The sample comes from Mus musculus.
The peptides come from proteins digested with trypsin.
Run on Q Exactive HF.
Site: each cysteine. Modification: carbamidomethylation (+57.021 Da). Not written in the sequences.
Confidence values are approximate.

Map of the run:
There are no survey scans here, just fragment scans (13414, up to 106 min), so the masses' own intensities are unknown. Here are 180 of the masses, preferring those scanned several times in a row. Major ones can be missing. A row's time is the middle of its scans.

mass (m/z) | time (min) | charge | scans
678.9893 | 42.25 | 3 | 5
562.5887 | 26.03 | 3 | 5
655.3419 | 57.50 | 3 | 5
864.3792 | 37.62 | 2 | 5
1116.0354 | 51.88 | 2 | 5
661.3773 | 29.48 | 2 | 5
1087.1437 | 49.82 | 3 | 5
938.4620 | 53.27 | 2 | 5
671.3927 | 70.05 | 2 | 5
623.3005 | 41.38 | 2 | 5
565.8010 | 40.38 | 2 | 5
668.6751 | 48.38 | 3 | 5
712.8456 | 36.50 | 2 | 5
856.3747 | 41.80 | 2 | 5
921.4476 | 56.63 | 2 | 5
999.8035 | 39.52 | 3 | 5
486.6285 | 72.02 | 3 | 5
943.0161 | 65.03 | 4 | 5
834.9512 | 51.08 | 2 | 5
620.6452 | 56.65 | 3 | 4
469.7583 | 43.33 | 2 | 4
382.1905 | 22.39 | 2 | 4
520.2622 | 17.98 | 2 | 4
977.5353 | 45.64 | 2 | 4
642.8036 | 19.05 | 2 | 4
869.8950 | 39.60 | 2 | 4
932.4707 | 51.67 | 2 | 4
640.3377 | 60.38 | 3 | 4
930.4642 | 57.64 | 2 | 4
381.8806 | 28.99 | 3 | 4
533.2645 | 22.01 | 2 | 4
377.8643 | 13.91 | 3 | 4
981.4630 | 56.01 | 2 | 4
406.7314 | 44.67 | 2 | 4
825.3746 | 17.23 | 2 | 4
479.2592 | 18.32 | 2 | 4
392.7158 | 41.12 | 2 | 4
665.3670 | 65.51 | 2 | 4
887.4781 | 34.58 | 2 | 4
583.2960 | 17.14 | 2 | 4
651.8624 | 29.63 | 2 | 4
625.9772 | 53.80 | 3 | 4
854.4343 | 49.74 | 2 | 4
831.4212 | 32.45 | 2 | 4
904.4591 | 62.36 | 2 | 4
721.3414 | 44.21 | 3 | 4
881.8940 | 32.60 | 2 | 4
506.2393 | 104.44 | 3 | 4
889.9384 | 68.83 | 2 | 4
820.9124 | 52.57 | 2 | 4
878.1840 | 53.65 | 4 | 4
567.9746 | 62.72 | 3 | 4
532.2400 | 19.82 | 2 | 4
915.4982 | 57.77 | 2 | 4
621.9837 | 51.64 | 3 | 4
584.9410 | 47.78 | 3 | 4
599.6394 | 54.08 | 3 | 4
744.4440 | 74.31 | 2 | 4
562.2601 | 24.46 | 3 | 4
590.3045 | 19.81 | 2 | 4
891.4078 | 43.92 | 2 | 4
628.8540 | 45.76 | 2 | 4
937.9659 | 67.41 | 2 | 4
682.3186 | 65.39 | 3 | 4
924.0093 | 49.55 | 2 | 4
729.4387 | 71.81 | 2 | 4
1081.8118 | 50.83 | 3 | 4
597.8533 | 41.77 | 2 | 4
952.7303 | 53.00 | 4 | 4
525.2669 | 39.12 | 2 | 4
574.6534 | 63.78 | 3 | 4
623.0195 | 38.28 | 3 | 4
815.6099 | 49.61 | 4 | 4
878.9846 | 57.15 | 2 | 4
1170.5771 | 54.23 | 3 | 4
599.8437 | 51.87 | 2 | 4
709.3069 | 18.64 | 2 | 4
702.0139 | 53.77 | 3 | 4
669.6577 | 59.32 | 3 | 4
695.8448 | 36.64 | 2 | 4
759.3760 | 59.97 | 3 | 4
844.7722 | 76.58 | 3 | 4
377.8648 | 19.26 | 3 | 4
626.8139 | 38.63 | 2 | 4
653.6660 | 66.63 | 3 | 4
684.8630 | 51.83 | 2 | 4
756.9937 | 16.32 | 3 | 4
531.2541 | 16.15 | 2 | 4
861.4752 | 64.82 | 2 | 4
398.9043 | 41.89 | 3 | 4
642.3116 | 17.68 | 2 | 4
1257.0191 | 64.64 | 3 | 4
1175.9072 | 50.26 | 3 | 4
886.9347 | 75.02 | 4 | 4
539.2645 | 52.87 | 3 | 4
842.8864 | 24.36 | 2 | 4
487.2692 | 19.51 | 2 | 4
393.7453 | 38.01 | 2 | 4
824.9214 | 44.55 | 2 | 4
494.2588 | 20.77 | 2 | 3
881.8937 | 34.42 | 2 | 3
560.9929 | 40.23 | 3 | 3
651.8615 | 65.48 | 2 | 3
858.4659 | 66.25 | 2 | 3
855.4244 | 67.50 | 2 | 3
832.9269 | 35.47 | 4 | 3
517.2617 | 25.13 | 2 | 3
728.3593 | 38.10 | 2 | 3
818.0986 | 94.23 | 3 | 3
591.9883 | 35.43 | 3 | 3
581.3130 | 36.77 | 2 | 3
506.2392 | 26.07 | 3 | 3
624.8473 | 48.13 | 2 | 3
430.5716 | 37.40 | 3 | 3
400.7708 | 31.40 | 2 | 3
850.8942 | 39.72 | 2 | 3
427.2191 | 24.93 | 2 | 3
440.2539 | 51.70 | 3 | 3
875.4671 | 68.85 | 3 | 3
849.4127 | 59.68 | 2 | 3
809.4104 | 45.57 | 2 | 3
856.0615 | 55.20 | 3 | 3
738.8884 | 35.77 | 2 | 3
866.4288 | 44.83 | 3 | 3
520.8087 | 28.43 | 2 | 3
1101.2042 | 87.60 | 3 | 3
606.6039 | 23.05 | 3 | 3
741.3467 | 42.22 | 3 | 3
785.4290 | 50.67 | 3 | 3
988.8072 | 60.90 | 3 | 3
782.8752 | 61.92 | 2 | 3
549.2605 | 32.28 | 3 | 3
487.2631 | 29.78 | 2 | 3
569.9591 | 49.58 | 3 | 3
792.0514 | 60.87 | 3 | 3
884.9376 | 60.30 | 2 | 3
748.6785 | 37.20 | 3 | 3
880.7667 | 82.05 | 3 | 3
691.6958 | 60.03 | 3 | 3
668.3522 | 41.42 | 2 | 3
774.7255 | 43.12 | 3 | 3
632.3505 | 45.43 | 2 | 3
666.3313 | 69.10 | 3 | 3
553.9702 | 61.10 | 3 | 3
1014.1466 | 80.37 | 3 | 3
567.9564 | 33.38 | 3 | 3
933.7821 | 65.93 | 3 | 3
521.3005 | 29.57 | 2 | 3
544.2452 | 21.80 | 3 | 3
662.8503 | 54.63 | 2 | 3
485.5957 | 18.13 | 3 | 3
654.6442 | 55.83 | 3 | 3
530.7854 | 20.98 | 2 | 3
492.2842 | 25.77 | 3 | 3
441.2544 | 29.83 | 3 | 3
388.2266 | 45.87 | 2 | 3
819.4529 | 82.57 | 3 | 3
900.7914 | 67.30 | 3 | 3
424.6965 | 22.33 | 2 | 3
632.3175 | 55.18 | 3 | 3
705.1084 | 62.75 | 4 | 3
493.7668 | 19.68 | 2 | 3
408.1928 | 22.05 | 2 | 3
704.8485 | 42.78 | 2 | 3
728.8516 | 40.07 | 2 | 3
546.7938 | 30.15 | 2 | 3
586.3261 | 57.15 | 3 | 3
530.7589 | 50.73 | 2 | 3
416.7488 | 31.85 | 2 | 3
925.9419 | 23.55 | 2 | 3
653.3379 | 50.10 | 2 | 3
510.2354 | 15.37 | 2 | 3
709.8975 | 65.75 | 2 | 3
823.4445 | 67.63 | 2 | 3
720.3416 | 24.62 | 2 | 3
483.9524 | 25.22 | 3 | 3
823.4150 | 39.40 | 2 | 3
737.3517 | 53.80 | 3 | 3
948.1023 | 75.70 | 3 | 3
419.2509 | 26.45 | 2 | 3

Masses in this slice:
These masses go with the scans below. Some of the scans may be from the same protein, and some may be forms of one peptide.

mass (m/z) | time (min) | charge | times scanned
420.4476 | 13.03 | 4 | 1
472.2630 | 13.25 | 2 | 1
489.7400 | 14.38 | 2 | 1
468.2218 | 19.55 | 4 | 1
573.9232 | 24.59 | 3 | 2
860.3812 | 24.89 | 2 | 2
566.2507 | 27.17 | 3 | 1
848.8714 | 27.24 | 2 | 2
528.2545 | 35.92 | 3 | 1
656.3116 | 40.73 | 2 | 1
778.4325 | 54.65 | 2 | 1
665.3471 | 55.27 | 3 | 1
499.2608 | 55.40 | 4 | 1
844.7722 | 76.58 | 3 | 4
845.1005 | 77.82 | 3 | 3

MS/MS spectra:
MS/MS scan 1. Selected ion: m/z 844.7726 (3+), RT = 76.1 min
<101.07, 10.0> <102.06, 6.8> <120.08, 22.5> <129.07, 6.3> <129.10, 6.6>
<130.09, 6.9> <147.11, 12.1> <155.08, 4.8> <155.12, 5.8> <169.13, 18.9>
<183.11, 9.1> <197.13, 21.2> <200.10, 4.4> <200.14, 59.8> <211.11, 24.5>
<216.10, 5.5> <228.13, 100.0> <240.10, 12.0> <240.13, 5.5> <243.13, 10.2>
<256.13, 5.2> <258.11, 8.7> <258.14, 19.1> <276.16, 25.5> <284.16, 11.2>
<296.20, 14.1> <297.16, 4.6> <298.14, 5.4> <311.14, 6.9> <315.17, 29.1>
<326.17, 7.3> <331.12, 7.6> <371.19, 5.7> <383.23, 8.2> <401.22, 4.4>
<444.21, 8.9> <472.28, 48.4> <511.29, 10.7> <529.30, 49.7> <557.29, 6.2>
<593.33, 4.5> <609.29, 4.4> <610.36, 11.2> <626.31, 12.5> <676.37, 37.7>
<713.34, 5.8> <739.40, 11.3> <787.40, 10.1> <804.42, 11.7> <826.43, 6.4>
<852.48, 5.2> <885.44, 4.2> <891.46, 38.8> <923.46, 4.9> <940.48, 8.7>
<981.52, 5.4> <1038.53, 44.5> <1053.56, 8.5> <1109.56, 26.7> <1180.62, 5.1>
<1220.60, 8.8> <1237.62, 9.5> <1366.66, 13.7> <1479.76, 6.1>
Potential peptides:
1. NLSPVVSNELLEQAFSQFGPVEK (99%)
Annotated peaks:
ion	m/z
immonium Q	101.07
immonium E	102.06
immonium F	120.08
y1-H2O	129.10
y1-NH3	130.09
y1	147.11
int. GP	155.08
int. PV-CO	169.13
int. PV	197.13
int. QA	200.10
a2	200.14
b2-NH3	211.11
int. SQ	216.10
b2	228.13
int. EQ-H2O	240.10
int. EL	243.13
int. EQ	258.11
y2-H2O	258.14
y2	276.16
int. SPV	284.16
int. PVV	296.20
b3-H2O	297.16
b3-NH3	298.14
b3	315.17
int. PVE	326.17
int. SNE	331.12
int. LEQ	371.19
int. FGPV	401.22
int. SNEL	444.21
y4	472.28
b5	511.29
y5	529.30
b6-NH3	593.33
int. PVVSNE	626.31
y6	676.37
y7-NH3	787.40
y7	804.42
y8	891.46
b9	940.48
y9	1038.53
b10	1053.56
y10	1109.56
y11-NH3	1220.60
y11	1237.62
y12	1366.66
y13	1479.76

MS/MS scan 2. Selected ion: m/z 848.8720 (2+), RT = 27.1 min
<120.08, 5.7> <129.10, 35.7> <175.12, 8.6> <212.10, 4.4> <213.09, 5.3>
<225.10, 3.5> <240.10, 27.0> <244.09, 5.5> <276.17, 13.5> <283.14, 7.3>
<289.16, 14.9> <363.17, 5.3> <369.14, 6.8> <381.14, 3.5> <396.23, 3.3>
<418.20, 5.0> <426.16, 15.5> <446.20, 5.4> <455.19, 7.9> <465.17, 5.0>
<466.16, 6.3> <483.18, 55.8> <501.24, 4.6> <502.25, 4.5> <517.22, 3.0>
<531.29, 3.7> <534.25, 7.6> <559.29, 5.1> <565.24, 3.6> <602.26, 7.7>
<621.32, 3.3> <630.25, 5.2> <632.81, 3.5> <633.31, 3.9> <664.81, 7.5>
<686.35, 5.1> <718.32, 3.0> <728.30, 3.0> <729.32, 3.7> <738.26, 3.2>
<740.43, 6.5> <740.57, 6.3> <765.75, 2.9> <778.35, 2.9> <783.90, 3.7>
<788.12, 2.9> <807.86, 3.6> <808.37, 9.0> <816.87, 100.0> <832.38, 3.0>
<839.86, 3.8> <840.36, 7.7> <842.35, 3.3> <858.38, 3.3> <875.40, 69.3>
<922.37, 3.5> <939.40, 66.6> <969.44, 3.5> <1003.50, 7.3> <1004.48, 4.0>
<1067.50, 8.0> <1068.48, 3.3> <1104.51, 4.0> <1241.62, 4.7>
Potential peptides:
1. [Gln->pyro-Glu]-QQEGGFKPNYM[Oxidation]ENR (99%)
Annotated peaks:
ion	m/z
immonium F	120.08
y1	175.12
a2	212.10
b2	240.10
int. EN	244.09
int. FK	276.17
y2	289.16
b3	369.14
y3	418.20
b4	426.16
a5	455.19
b5-H2O	465.17
b5-NH3	466.16
b5	483.18
y4-CH4SO	501.24
y8-CH4SO^2	502.25
y8^2	534.25
y4	565.24
a6	602.26
b6	630.25
y11-CH4SO^2	632.81
y11-CH4SO^2 isotope	633.31
y11^2	664.81
y5	728.30
y12^2	729.32
y6-CH4SO	778.35
precursor-CH4SO^2	816.87
precursor-H2O^2	839.86
precursor-NH3^2	840.36
y6	842.35
y7-CH4SO	875.40
y7-NH3	922.37
y7	939.40
b9	969.44
y8	1067.50

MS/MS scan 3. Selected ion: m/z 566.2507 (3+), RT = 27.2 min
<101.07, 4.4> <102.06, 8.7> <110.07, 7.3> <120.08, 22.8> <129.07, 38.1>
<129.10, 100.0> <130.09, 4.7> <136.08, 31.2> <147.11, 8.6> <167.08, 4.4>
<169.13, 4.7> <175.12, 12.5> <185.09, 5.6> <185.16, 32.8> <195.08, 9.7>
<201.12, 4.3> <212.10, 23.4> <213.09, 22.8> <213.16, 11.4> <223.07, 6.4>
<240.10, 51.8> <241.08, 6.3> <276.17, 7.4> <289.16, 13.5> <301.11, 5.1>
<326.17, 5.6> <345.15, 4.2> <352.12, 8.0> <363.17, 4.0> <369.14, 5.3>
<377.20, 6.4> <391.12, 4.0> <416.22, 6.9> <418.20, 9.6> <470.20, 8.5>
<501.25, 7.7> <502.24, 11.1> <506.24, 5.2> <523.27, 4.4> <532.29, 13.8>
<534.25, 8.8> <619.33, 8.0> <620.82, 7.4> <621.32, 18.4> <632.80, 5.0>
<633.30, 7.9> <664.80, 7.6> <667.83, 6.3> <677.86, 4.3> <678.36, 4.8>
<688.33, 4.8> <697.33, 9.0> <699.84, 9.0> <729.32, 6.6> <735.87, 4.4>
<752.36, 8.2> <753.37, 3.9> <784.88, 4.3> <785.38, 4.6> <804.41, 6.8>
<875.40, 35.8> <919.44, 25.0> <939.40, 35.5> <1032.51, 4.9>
The same neutral mass as scan 2, in a different charge state and at about the same time. The peaks in common include that scan's b3, y1, y2, y3, y7, y8^2, y11^2 and y12^2.
Potential peptides:
1. [Gln->pyro-Glu]-QQEGGFKPNYM[Oxidation]ENR (99%)
Annotated peaks:
ion	m/z
immonium Q	101.07
immonium E	102.06
immonium F	120.08
immonium Y	136.08
y1	175.12
a2	212.10
b2-NH3	223.07
b2	240.10
y2	289.16
b3-NH3	352.12
b3	369.14
y3	418.20
y7^2	470.20
y8^2	534.25
y11-CH4SO^2	632.80
y11^2	664.80
y12-CH4SO^2	697.33
y12^2	729.32
y7-CH4SO	875.40
y7	939.40
Looks chimeric with: VLDNAIETEK (2+, m/z 566.30): y1 147.11, b2 213.16, y3 377.20, y4 506.24, y5 619.33, y7 804.41, y8 919.44

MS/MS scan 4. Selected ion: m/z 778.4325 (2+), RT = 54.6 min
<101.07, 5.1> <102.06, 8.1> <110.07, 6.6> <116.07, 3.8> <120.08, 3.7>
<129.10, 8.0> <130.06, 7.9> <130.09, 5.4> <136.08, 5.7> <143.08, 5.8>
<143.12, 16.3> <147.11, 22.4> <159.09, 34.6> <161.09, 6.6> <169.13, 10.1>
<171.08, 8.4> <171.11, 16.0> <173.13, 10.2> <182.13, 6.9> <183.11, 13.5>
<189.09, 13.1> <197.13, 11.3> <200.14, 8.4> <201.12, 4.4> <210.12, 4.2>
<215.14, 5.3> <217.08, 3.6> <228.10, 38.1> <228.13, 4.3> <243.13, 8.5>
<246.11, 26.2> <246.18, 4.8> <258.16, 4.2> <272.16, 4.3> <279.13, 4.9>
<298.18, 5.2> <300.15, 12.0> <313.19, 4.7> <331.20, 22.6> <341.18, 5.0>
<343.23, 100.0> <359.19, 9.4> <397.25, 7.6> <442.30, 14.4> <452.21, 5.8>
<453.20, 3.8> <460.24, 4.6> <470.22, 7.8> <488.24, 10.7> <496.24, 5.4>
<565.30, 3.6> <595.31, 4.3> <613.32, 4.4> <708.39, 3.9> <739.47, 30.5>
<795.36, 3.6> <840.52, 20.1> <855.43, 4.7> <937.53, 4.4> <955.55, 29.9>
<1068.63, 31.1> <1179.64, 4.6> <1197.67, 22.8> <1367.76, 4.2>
Potential peptides:
1. STGLELDTPSLVPVK (99%)
Annotated peaks:
ion	m/z
immonium E	102.06
y1-H2O	129.10
y1-NH3	130.09
int. GL-CO	143.12
y1	147.11
a2	161.09
int. VP-CO	169.13
b2-H2O	171.08
int. GL	171.11
int. SL-CO	173.13
int. SL-H2O	183.11
b2	189.09
int. VP	197.13
int. SL	201.12
int. LE-CO	215.14
int. DT	217.08
b3-H2O	228.10
int. LE	243.13
b3	246.11
y2	246.18
int. TGL	272.16
int. PSL	298.18
int. GLE	300.15
a4	331.20
b4-H2O	341.18
y3	343.23
b4	359.19
int. PSLV	397.25
y4	442.30
a5	460.24
b5-H2O	470.22
b5	488.24
y7	739.47
y8	840.52
y9-H2O	937.53
y9	955.55
y10	1068.63
y11	1197.67

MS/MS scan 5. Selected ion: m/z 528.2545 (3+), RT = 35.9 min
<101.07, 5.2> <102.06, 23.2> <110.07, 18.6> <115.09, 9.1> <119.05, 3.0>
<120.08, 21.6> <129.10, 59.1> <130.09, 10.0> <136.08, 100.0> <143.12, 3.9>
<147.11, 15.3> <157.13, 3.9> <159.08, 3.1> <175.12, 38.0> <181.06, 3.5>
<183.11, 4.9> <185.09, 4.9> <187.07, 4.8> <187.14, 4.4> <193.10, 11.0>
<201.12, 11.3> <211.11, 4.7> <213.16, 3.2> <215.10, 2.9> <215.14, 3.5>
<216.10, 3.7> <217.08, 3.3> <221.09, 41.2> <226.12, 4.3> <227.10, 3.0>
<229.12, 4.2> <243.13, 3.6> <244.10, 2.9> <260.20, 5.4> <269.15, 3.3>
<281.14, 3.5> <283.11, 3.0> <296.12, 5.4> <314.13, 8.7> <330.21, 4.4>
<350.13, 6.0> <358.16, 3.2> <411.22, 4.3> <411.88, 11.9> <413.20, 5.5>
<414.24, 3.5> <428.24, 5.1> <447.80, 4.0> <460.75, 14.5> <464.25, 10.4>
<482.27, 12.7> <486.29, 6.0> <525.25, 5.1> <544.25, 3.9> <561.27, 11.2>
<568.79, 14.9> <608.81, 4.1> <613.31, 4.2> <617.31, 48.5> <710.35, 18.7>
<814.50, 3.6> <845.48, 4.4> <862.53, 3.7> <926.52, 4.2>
Potential peptides:
1. YGEPSEVFIN[Deamidated]RDR (98%)
Annotated peaks:
ion	m/z
immonium E	102.06
immonium F	120.08
immonium Y	136.08
int. GE-CO	159.08
y1	175.12
int. PS	185.09
int. GE	187.07
a2	193.10
int. EV-CO	201.12
int. EV-H2O	211.11
int. SE	217.08
b2	221.09
int. EP	227.10
int. EV	229.12
y4^2	281.14
int. EPS-H2O	296.12
int. EPS	314.13
b3	350.13
y6^2	411.22
y10^3	411.88
int. PSEV	413.20
y3-H2O	428.24
y7^2	460.75
y4-NH3	544.25
y4	561.27
y9^2	568.79
y10^2	617.31
y12^2	710.35

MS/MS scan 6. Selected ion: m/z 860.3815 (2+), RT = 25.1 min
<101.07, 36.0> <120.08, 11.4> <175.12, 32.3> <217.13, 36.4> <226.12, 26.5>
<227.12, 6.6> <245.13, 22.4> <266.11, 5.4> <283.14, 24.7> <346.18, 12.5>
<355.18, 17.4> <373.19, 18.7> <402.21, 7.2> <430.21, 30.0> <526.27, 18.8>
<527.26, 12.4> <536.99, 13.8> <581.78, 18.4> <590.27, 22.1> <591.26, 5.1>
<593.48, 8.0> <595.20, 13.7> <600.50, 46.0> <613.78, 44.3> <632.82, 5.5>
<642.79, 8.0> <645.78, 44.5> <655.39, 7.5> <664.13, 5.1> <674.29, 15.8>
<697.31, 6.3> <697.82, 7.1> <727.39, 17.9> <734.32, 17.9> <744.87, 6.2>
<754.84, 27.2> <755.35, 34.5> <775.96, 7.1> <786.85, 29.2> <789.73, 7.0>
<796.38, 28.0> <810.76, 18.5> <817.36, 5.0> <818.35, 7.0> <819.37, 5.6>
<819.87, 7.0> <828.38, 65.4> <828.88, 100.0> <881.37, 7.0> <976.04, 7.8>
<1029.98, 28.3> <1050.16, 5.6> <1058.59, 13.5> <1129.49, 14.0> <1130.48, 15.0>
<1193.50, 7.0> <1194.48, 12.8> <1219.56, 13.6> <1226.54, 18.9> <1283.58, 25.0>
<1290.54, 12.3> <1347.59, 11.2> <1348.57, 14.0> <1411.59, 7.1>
Potential peptides:
1. FPQGPPSQM[Oxidation]GSPM[Oxidation]GNR (99%)
Annotated peaks:
ion	m/z
immonium Q	101.07
immonium F	120.08
y1	175.12
a2	217.13
b2-H2O	227.12
b2	245.13
int. PQG	283.14
y3	346.18
b3-H2O	355.18
b3	373.19
a4	402.21
b4	430.21
y5-CH4SO	526.27
b5	527.26
y5	590.27
y12-CH4SO^2	613.78
y12^2	645.78
y13^2	674.29
y7	734.32
y15-CH4SO^2	754.84
y15-CH4SO^2 isotope	755.35
y15^2	786.85
y8-CH4SO	817.36
precursor-CH4SO^2	828.38
precursor-CH4SO^2 isotope	828.88
y8	881.37
b11	1130.48
y11	1193.50
y13-CH4SO	1283.58
y12	1290.54
y13	1347.59

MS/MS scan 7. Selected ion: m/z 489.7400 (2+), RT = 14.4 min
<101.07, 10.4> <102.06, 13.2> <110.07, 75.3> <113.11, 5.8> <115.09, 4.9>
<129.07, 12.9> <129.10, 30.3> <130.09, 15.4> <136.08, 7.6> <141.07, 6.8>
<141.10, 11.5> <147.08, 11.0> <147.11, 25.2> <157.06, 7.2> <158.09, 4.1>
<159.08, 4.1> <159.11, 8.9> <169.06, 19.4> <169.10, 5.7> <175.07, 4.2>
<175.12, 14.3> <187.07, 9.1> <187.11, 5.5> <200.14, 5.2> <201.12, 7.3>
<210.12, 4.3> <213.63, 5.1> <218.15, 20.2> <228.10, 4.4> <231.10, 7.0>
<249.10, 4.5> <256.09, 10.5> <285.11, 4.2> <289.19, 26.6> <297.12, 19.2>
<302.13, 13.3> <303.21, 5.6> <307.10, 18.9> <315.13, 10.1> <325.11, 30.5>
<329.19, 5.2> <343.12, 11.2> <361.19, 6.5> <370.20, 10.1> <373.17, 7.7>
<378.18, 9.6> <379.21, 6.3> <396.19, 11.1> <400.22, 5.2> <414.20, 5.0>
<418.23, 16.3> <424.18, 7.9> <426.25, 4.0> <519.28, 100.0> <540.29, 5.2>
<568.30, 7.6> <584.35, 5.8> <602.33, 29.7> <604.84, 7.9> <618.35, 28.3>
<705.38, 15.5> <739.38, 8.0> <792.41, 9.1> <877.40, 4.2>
Potential peptides:
1. EGSSVTEAAK (99%)
Annotated peaks:
ion	m/z
a1	102.06
y1-H2O	129.10
y1-NH3	130.09
int. SS-CO	147.08
y1	147.11
int. SS-H2O	157.06
a2	159.08
int. SV-CO	159.11
b2-H2O	169.06
int. SV-H2O	169.10
int. SS	175.07
b2	187.07
int. SV	187.11
y2-H2O	200.14
y2-NH3	201.12
y2	218.15
int. TE	231.10
b3-H2O	256.09
y3	289.19
int. TEA	302.13
b4-H2O	343.12
int. TEAA	373.17
y4-H2O	400.22
y4	418.23
y5	519.28
y6	618.35
y7	705.38
y8	792.41

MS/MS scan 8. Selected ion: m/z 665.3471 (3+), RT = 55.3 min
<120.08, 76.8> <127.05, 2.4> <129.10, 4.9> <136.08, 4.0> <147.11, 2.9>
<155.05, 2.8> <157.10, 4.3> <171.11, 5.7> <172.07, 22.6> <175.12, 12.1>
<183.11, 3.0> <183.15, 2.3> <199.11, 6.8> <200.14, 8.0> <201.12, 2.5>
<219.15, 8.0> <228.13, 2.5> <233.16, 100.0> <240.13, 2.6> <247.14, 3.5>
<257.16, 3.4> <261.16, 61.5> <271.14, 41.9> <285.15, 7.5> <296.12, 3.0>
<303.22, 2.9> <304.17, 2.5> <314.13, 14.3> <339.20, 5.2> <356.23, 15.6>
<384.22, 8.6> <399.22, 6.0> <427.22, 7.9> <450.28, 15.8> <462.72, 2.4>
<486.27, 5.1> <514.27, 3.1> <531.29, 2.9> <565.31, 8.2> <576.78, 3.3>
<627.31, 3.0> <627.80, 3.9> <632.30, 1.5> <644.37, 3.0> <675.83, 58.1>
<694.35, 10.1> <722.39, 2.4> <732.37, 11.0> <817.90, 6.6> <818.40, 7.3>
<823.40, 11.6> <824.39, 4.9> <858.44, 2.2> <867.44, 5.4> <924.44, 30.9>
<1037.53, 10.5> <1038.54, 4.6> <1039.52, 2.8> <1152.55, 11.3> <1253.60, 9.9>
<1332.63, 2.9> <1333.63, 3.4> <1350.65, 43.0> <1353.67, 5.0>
Potential peptides:
1. LFVGNLPTDITEEDFKR (99%)
Annotated peaks:
ion	m/z
immonium F	120.08
int. VG-CO	129.10
int. VG	157.10
int. PT-CO	171.11
int. GN	172.07
y1	175.12
int. PT	199.11
int. NL-CO	200.14
int. FV-CO	219.15
int. NL	228.13
a2	233.16
int. FV	247.14
b2	261.16
int. VGN	271.14
int. GNL	285.15
int. PTD-H2O	296.12
y2	303.22
int. FVG	304.17
int. PTD	314.13
int. VGNL	384.22
int. LPTD	427.22
y3	450.28
y7^2	462.72
b5-NH3	514.27
b5	531.29
y4	565.31
y9^2	576.78
y10^2	627.31
b6	644.37
y11^2	675.83
y5	694.35
y12^2	732.37
y14^2	817.90
y14^2 isotope	818.40
y6	823.40
y15-H2O^2	858.44
y15^2	867.44
y7	924.44
y8	1037.53
y9	1152.55
y10	1253.60
y11-H2O	1332.63
y11-NH3	1333.63
y11	1350.65

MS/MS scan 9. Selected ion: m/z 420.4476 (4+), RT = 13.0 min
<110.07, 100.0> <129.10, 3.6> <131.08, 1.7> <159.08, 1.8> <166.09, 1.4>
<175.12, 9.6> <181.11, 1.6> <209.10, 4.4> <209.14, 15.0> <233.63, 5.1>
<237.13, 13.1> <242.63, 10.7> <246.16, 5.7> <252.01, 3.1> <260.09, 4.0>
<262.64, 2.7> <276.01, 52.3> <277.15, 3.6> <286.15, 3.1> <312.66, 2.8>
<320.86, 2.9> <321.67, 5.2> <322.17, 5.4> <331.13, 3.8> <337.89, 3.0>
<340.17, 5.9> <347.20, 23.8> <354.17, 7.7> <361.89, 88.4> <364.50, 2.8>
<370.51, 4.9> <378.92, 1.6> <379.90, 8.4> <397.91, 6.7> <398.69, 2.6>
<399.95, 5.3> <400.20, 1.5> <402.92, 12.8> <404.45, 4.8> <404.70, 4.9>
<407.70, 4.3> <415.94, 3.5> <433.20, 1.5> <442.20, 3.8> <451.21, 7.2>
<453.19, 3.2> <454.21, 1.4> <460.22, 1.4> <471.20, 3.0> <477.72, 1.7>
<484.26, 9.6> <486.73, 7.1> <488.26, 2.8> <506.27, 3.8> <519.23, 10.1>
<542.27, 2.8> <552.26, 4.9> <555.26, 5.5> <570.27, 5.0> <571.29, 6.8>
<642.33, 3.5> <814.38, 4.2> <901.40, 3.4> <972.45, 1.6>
Potential peptides:
1. HVM[Oxidation]SVHASGDASHTAR (99%)
Annotated peaks:
ion	m/z
immonium H	110.07
int. AS-CO	131.08
int. AS	159.08
y1	175.12
int. HA-CO	181.11
int. HA	209.10
a2	209.14
y4-H2O^2	233.63
b2	237.13
y4^2	242.63
y2	246.16
int. SGD	260.09
y5-H2O^2	277.15
y5^2	286.15
y6-H2O^2	312.66
y6^2	321.67
int. ASGD	331.13
y3	347.20
b6^2	354.17
y11^3	370.51
y8-H2O^2	398.69
precursor-CH4SO^4	404.45
precursor-CH4SO^4 isotope	404.70
y8^2	407.70
precursor-H2O^4	415.94
b8^2	433.20
y9-H2O^2	442.20
y9^2	451.21
b4-H2O	453.19
b4	471.20
y10-H2O^2	477.72
y4	484.26
y10^2	486.73
b5-CH4SO	506.27
b10^2	519.23
a5	542.27
b5-H2O	552.26
y11^2	555.26
b5	570.27
y5	571.29
y6	642.33
y8	814.38
y10	972.45

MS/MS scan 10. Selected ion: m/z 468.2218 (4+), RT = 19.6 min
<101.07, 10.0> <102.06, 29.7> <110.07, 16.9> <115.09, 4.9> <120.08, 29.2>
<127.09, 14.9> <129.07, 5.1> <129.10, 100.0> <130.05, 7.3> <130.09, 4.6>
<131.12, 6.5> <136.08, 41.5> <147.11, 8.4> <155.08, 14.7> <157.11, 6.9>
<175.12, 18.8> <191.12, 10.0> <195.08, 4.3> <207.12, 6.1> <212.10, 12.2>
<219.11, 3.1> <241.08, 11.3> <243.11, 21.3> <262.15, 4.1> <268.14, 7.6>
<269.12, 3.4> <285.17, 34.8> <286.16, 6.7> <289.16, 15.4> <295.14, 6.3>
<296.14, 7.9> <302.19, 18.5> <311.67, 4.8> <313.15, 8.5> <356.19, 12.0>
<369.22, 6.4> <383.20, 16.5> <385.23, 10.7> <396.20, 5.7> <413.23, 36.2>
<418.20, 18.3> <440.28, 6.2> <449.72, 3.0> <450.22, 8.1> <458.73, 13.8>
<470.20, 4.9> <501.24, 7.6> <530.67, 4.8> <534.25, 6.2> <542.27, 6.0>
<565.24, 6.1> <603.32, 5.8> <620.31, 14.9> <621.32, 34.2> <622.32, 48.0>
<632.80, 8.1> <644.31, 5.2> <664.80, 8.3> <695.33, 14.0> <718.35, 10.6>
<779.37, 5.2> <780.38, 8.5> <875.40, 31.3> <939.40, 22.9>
Against scan 3, this peptide measures about 173.13 Da heavier. Shared peaks include scan 3's y1, y2, y3, y7, y7^2, y8^2 and y11^2. Moved by the same mass: that scan's b2 to 413.23 (b3 here), b3 to 542.27 (b4 here).
Potential peptides:
1. RQQEGGFKPNYM[Oxidation]ENR (99%)
Annotated peaks:
ion	m/z
immonium Q	101.07
immonium E	102.06
immonium F	120.08
immonium Y	136.08
y1-H2O	157.11
y1	175.12
b3^2	207.12
b2-NH3	268.14
b2	285.17
y2	289.16
a3	385.23
b3-NH3	396.20
b3	413.23
y3	418.20
y7^2	470.20
y4-CH4SO	501.24
y8^2	534.25
b4	542.27
y4	565.24
y11-CH4SO^2	632.80
b11-H2O^2	644.31
y11^2	664.80
y7-CH4SO	875.40
y7	939.40

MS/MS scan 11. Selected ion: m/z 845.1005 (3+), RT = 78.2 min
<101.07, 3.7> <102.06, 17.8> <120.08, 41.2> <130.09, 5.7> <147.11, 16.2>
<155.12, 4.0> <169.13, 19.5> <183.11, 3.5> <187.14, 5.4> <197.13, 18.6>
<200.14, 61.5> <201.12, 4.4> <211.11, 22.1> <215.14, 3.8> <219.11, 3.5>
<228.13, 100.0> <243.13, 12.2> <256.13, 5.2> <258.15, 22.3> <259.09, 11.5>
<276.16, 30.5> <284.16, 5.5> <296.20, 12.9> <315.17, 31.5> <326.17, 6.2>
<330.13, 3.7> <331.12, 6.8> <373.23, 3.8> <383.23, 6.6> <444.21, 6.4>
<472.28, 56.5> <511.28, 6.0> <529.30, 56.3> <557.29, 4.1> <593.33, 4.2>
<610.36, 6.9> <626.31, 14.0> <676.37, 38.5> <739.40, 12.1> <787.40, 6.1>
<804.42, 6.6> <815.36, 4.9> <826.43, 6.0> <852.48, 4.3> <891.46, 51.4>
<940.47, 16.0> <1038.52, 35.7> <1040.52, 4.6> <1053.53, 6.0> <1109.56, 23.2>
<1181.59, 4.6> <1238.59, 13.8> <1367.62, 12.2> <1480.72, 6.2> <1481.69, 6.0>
Against scan 1, this peptide measures about 0.98 Da heavier. Recurring here: that scan's y2, y4, y5, y6, y7, y8, y9 and y10. Shifted by that mass: that scan's y11 to 1238.59, y13 to 1480.72.
Potential peptides:
1. NLSPVVSNELLEQ[Deamidated]AFSQFGPVEK (98%)
Annotated peaks:
ion	m/z
immonium Q	101.07
immonium E	102.06
immonium F	120.08
y1-NH3	130.09
y1	147.11
int. PV-CO	169.13
int. LS-H2O	183.11
int. PV	197.13
a2	200.14
int. LS	201.12
b2-NH3	211.11
int. EL-CO	215.14
int. AF	219.11
b2	228.13
int. EL	243.13
y2-H2O	258.15
int. EQ[Deamidated]	259.09
y2	276.16
int. SPV	284.16
int. PVV	296.20
b3	315.17
int. PVE	326.17
int. EQ[Deamidated]A	330.13
int. SNE	331.12
int. SPVV	383.23
int. SNEL	444.21
y4	472.28
b5	511.28
y5	529.30
b6-NH3	593.33
b6	610.36
int. PVVSNE	626.31
y6	676.37
y7-NH3	787.40
y7	804.42
y8	891.46
b9	940.47
y9	1038.52
y10	1109.56
y11	1238.59
y13	1480.72

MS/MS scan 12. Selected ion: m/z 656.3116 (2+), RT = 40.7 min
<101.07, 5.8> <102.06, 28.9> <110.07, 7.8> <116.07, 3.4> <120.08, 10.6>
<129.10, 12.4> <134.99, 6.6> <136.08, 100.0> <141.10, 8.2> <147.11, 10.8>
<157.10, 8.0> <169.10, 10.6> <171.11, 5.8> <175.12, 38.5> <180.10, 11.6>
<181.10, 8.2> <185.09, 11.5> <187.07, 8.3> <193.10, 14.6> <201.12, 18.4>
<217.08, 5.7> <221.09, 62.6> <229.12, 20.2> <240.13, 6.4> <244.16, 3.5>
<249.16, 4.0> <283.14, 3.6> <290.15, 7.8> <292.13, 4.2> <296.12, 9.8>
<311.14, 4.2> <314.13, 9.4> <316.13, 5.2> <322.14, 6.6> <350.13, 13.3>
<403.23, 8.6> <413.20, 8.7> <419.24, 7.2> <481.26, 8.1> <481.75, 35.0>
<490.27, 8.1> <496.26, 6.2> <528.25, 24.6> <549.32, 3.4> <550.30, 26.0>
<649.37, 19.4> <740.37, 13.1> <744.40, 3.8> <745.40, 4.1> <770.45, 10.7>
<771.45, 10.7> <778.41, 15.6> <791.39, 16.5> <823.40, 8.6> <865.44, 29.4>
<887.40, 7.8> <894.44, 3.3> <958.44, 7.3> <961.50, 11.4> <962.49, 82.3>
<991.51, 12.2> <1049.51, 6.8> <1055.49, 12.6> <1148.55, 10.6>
Against scan 5, the neutral mass is about 271.13 Da lighter. The peaks in common include scan 5's b2, b3 and y1. Shifted by that mass, divided by the ion's charge: scan 5's y4 to 290.15 (y2 here), y10^2 to 481.75 (y8^2 here).
Potential peptides:
1. YGEPSEVFIN[Deamidated]R (99%)
Annotated peaks:
ion	m/z
immonium E	102.06
immonium F	120.08
immonium Y	136.08
int. PS-CO	157.10
y1	175.12
int. PS	185.09
int. GE	187.07
a2	193.10
int. EV-CO	201.12
int. SE	217.08
b2	221.09
int. EV	229.12
y2	290.15
int. EPS-H2O	296.12
int. EPS	314.13
a3	322.14
b3	350.13
y3	403.23
int. PSEV	413.20
y8^2	481.75
y4	550.30
y5	649.37
y6	778.41
y7	865.44
y8	962.49
y10	1148.55

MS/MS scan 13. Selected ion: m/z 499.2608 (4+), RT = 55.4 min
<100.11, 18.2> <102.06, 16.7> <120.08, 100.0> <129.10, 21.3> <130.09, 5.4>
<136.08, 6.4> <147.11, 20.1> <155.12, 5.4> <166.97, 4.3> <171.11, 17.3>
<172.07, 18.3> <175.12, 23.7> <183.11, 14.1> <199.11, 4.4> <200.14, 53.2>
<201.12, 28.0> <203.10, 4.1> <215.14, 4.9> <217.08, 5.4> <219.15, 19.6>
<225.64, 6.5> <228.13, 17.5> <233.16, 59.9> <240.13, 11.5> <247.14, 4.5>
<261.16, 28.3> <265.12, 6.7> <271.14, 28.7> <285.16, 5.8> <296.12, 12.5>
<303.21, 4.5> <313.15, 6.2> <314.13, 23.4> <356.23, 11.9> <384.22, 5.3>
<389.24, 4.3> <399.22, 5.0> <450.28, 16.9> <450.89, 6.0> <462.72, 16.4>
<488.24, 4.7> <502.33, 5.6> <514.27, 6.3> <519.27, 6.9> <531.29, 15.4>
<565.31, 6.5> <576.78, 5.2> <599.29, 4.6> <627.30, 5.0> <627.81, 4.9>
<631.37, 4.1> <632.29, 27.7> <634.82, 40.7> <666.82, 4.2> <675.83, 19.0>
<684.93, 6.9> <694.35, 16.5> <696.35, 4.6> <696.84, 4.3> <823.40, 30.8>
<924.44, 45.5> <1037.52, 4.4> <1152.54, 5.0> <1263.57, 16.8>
The same neutral mass as scan 8, at another charge and at about the same time. Recurring here: that scan's y6, y7, y7^2, y8, y9, y9^2, y10^2 and y11^2.
Potential peptides:
1. LFVGNLPTDITEEDFKR (99%)
Annotated peaks:
ion	m/z
immonium E	102.06
immonium F	120.08
int. PT-CO	171.11
int. GN	172.07
y1	175.12
int. PT	199.11
int. NL-CO	200.14
int. IT	215.14
int. TD	217.08
int. FV-CO	219.15
y3^2	225.64
int. NL	228.13
a2	233.16
int. FV	247.14
b2	261.16
int. VGN	271.14
int. GNL	285.16
int. PTD-H2O	296.12
y2	303.21
int. PTD	314.13
int. VGNL	384.22
y3	450.28
y11^3	450.89
y7^2	462.72
b5-NH3	514.27
y8^2	519.27
b5	531.29
y4	565.31
y9^2	576.78
y10^2	627.30
y11-H2O^2	666.82
y11^2	675.83
y5	694.35
y6	823.40
y7	924.44
y8	1037.52
y9	1152.54

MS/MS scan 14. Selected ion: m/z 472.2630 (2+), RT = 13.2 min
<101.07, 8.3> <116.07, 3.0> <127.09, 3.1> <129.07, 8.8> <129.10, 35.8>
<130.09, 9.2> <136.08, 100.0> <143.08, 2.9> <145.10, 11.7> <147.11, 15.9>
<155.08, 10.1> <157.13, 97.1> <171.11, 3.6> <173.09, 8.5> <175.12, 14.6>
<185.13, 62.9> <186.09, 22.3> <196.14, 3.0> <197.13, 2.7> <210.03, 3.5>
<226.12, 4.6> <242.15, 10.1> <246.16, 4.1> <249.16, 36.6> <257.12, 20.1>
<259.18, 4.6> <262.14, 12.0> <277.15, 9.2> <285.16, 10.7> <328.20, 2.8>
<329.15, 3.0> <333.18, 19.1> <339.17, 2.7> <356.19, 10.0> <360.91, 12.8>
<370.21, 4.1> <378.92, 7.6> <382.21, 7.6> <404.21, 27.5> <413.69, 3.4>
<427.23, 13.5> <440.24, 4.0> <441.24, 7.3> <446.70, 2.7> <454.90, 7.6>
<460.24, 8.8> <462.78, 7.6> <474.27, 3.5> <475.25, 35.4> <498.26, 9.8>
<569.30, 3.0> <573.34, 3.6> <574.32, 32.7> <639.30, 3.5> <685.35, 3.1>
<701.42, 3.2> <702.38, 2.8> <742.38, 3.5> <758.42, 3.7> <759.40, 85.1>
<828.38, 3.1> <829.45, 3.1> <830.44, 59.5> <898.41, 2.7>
Potential peptides:
1. IAGQVAAAN[Deamidated]K (99%)
Annotated peaks:
ion	m/z
immonium Q	101.07
int. AG	129.07
y1-H2O	129.10
y1-NH3	130.09
int. AA	143.08
y1	147.11
a2	157.13
int. VA	171.11
b2	185.13
int. GQ	186.09
b3	242.15
int. AGQ	257.12
y2	262.14
int. GQV	285.16
int. AAAN[Deamidated]	329.15
y3	333.18
int. AGQV	356.19
b4	370.21
y4	404.21
y5	475.25
y6	574.32
y7-NH3	685.35
y7	702.38
y8-NH3	742.38
y8	759.40
y9	830.44

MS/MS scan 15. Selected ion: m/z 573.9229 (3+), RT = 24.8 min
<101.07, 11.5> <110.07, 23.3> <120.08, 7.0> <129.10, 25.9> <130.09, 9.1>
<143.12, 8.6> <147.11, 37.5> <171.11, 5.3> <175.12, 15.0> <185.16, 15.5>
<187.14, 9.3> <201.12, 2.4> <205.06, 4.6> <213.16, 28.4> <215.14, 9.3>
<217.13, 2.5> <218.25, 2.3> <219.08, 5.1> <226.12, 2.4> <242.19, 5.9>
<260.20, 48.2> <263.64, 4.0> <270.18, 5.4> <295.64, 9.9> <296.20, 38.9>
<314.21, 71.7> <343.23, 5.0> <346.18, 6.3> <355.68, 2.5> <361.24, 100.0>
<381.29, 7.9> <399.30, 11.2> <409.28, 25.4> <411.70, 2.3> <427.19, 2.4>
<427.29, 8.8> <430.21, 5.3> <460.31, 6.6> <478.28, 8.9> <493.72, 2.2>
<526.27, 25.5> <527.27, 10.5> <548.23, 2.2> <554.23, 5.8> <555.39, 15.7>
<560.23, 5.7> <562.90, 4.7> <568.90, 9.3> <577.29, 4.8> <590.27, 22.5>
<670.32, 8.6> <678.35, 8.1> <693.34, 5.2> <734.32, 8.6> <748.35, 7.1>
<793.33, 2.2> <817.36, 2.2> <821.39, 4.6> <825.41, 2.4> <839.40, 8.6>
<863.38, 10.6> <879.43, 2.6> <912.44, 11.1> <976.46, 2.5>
The same neutral mass as scan 6, at another charge and at about the same time. Shared peaks include that scan's b4, y1, y3, y5 and y7.
Potential peptides:
1. FPQGPPSQM[Oxidation]GSPM[Oxidation]GNR (90%)
Annotated peaks:
ion	m/z
immonium Q	101.07
immonium F	120.08
y1	175.12
a2	217.13
y5-CH4SO^2	263.64
y5^2	295.64
y3	346.18
b4	430.21
y5-CH4SO	526.27
y5	590.27
y7-CH4SO	670.32
b7-H2O	693.34
y7	734.32
y8-CH4SO	817.36
b8-H2O	821.39
b8	839.40

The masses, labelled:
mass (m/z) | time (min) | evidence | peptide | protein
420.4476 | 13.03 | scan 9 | HVM[Oxidation]SVHASGDASHTAR | Epb41l3
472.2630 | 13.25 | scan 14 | IAGQVAAAN[Deamidated]K | Rps19
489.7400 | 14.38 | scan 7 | EGSSVTEAAK | Epb41l3
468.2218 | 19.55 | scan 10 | RQQEGGFKPNYM[Oxidation]ENR | Pspc1
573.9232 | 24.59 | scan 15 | FPQGPPSQM[Oxidation]GSPM[Oxidation]GNR | Pspc1
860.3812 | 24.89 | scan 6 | FPQGPPSQM[Oxidation]GSPM[Oxidation]GNR | Pspc1
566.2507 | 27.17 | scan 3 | [Gln->pyro-Glu]-QQEGGFKPNYM[Oxidation]ENR | Pspc1
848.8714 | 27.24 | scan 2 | [Gln->pyro-Glu]-QQEGGFKPNYM[Oxidation]ENR | Pspc1
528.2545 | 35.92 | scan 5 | YGEPSEVFIN[Deamidated]RDR | Pspc1
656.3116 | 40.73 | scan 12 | YGEPSEVFIN[Deamidated]R | Pspc1
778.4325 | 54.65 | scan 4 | STGLELDTPSLVPVK | Ppp1r10
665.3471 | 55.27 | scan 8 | LFVGNLPTDITEEDFKR | Pspc1
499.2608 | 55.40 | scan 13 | LFVGNLPTDITEEDFKR | Pspc1
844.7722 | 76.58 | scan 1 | NLSPVVSNELLEQAFSQFGPVEK | Pspc1
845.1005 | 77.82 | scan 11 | NLSPVVSNELLEQ[Deamidated]AFSQFGPVEK | Pspc1

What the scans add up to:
- Scans 1, 2, 3, 5, 6, 8, 10, 11, 12, 13 and 15: 7 peptides of Paraspeckle component 1 (Pspc1, Q8R326). These scans cover residues 83-99, 104-116, 161-183, 373-387 and 467-482 of its 523 residues.
- Scans 7 and 9: 2 peptides of Band 4.1-like protein 3 (Epb41l3, Q9WV92). These scans cover residues 701-716 and 737-746 of its 929 residues.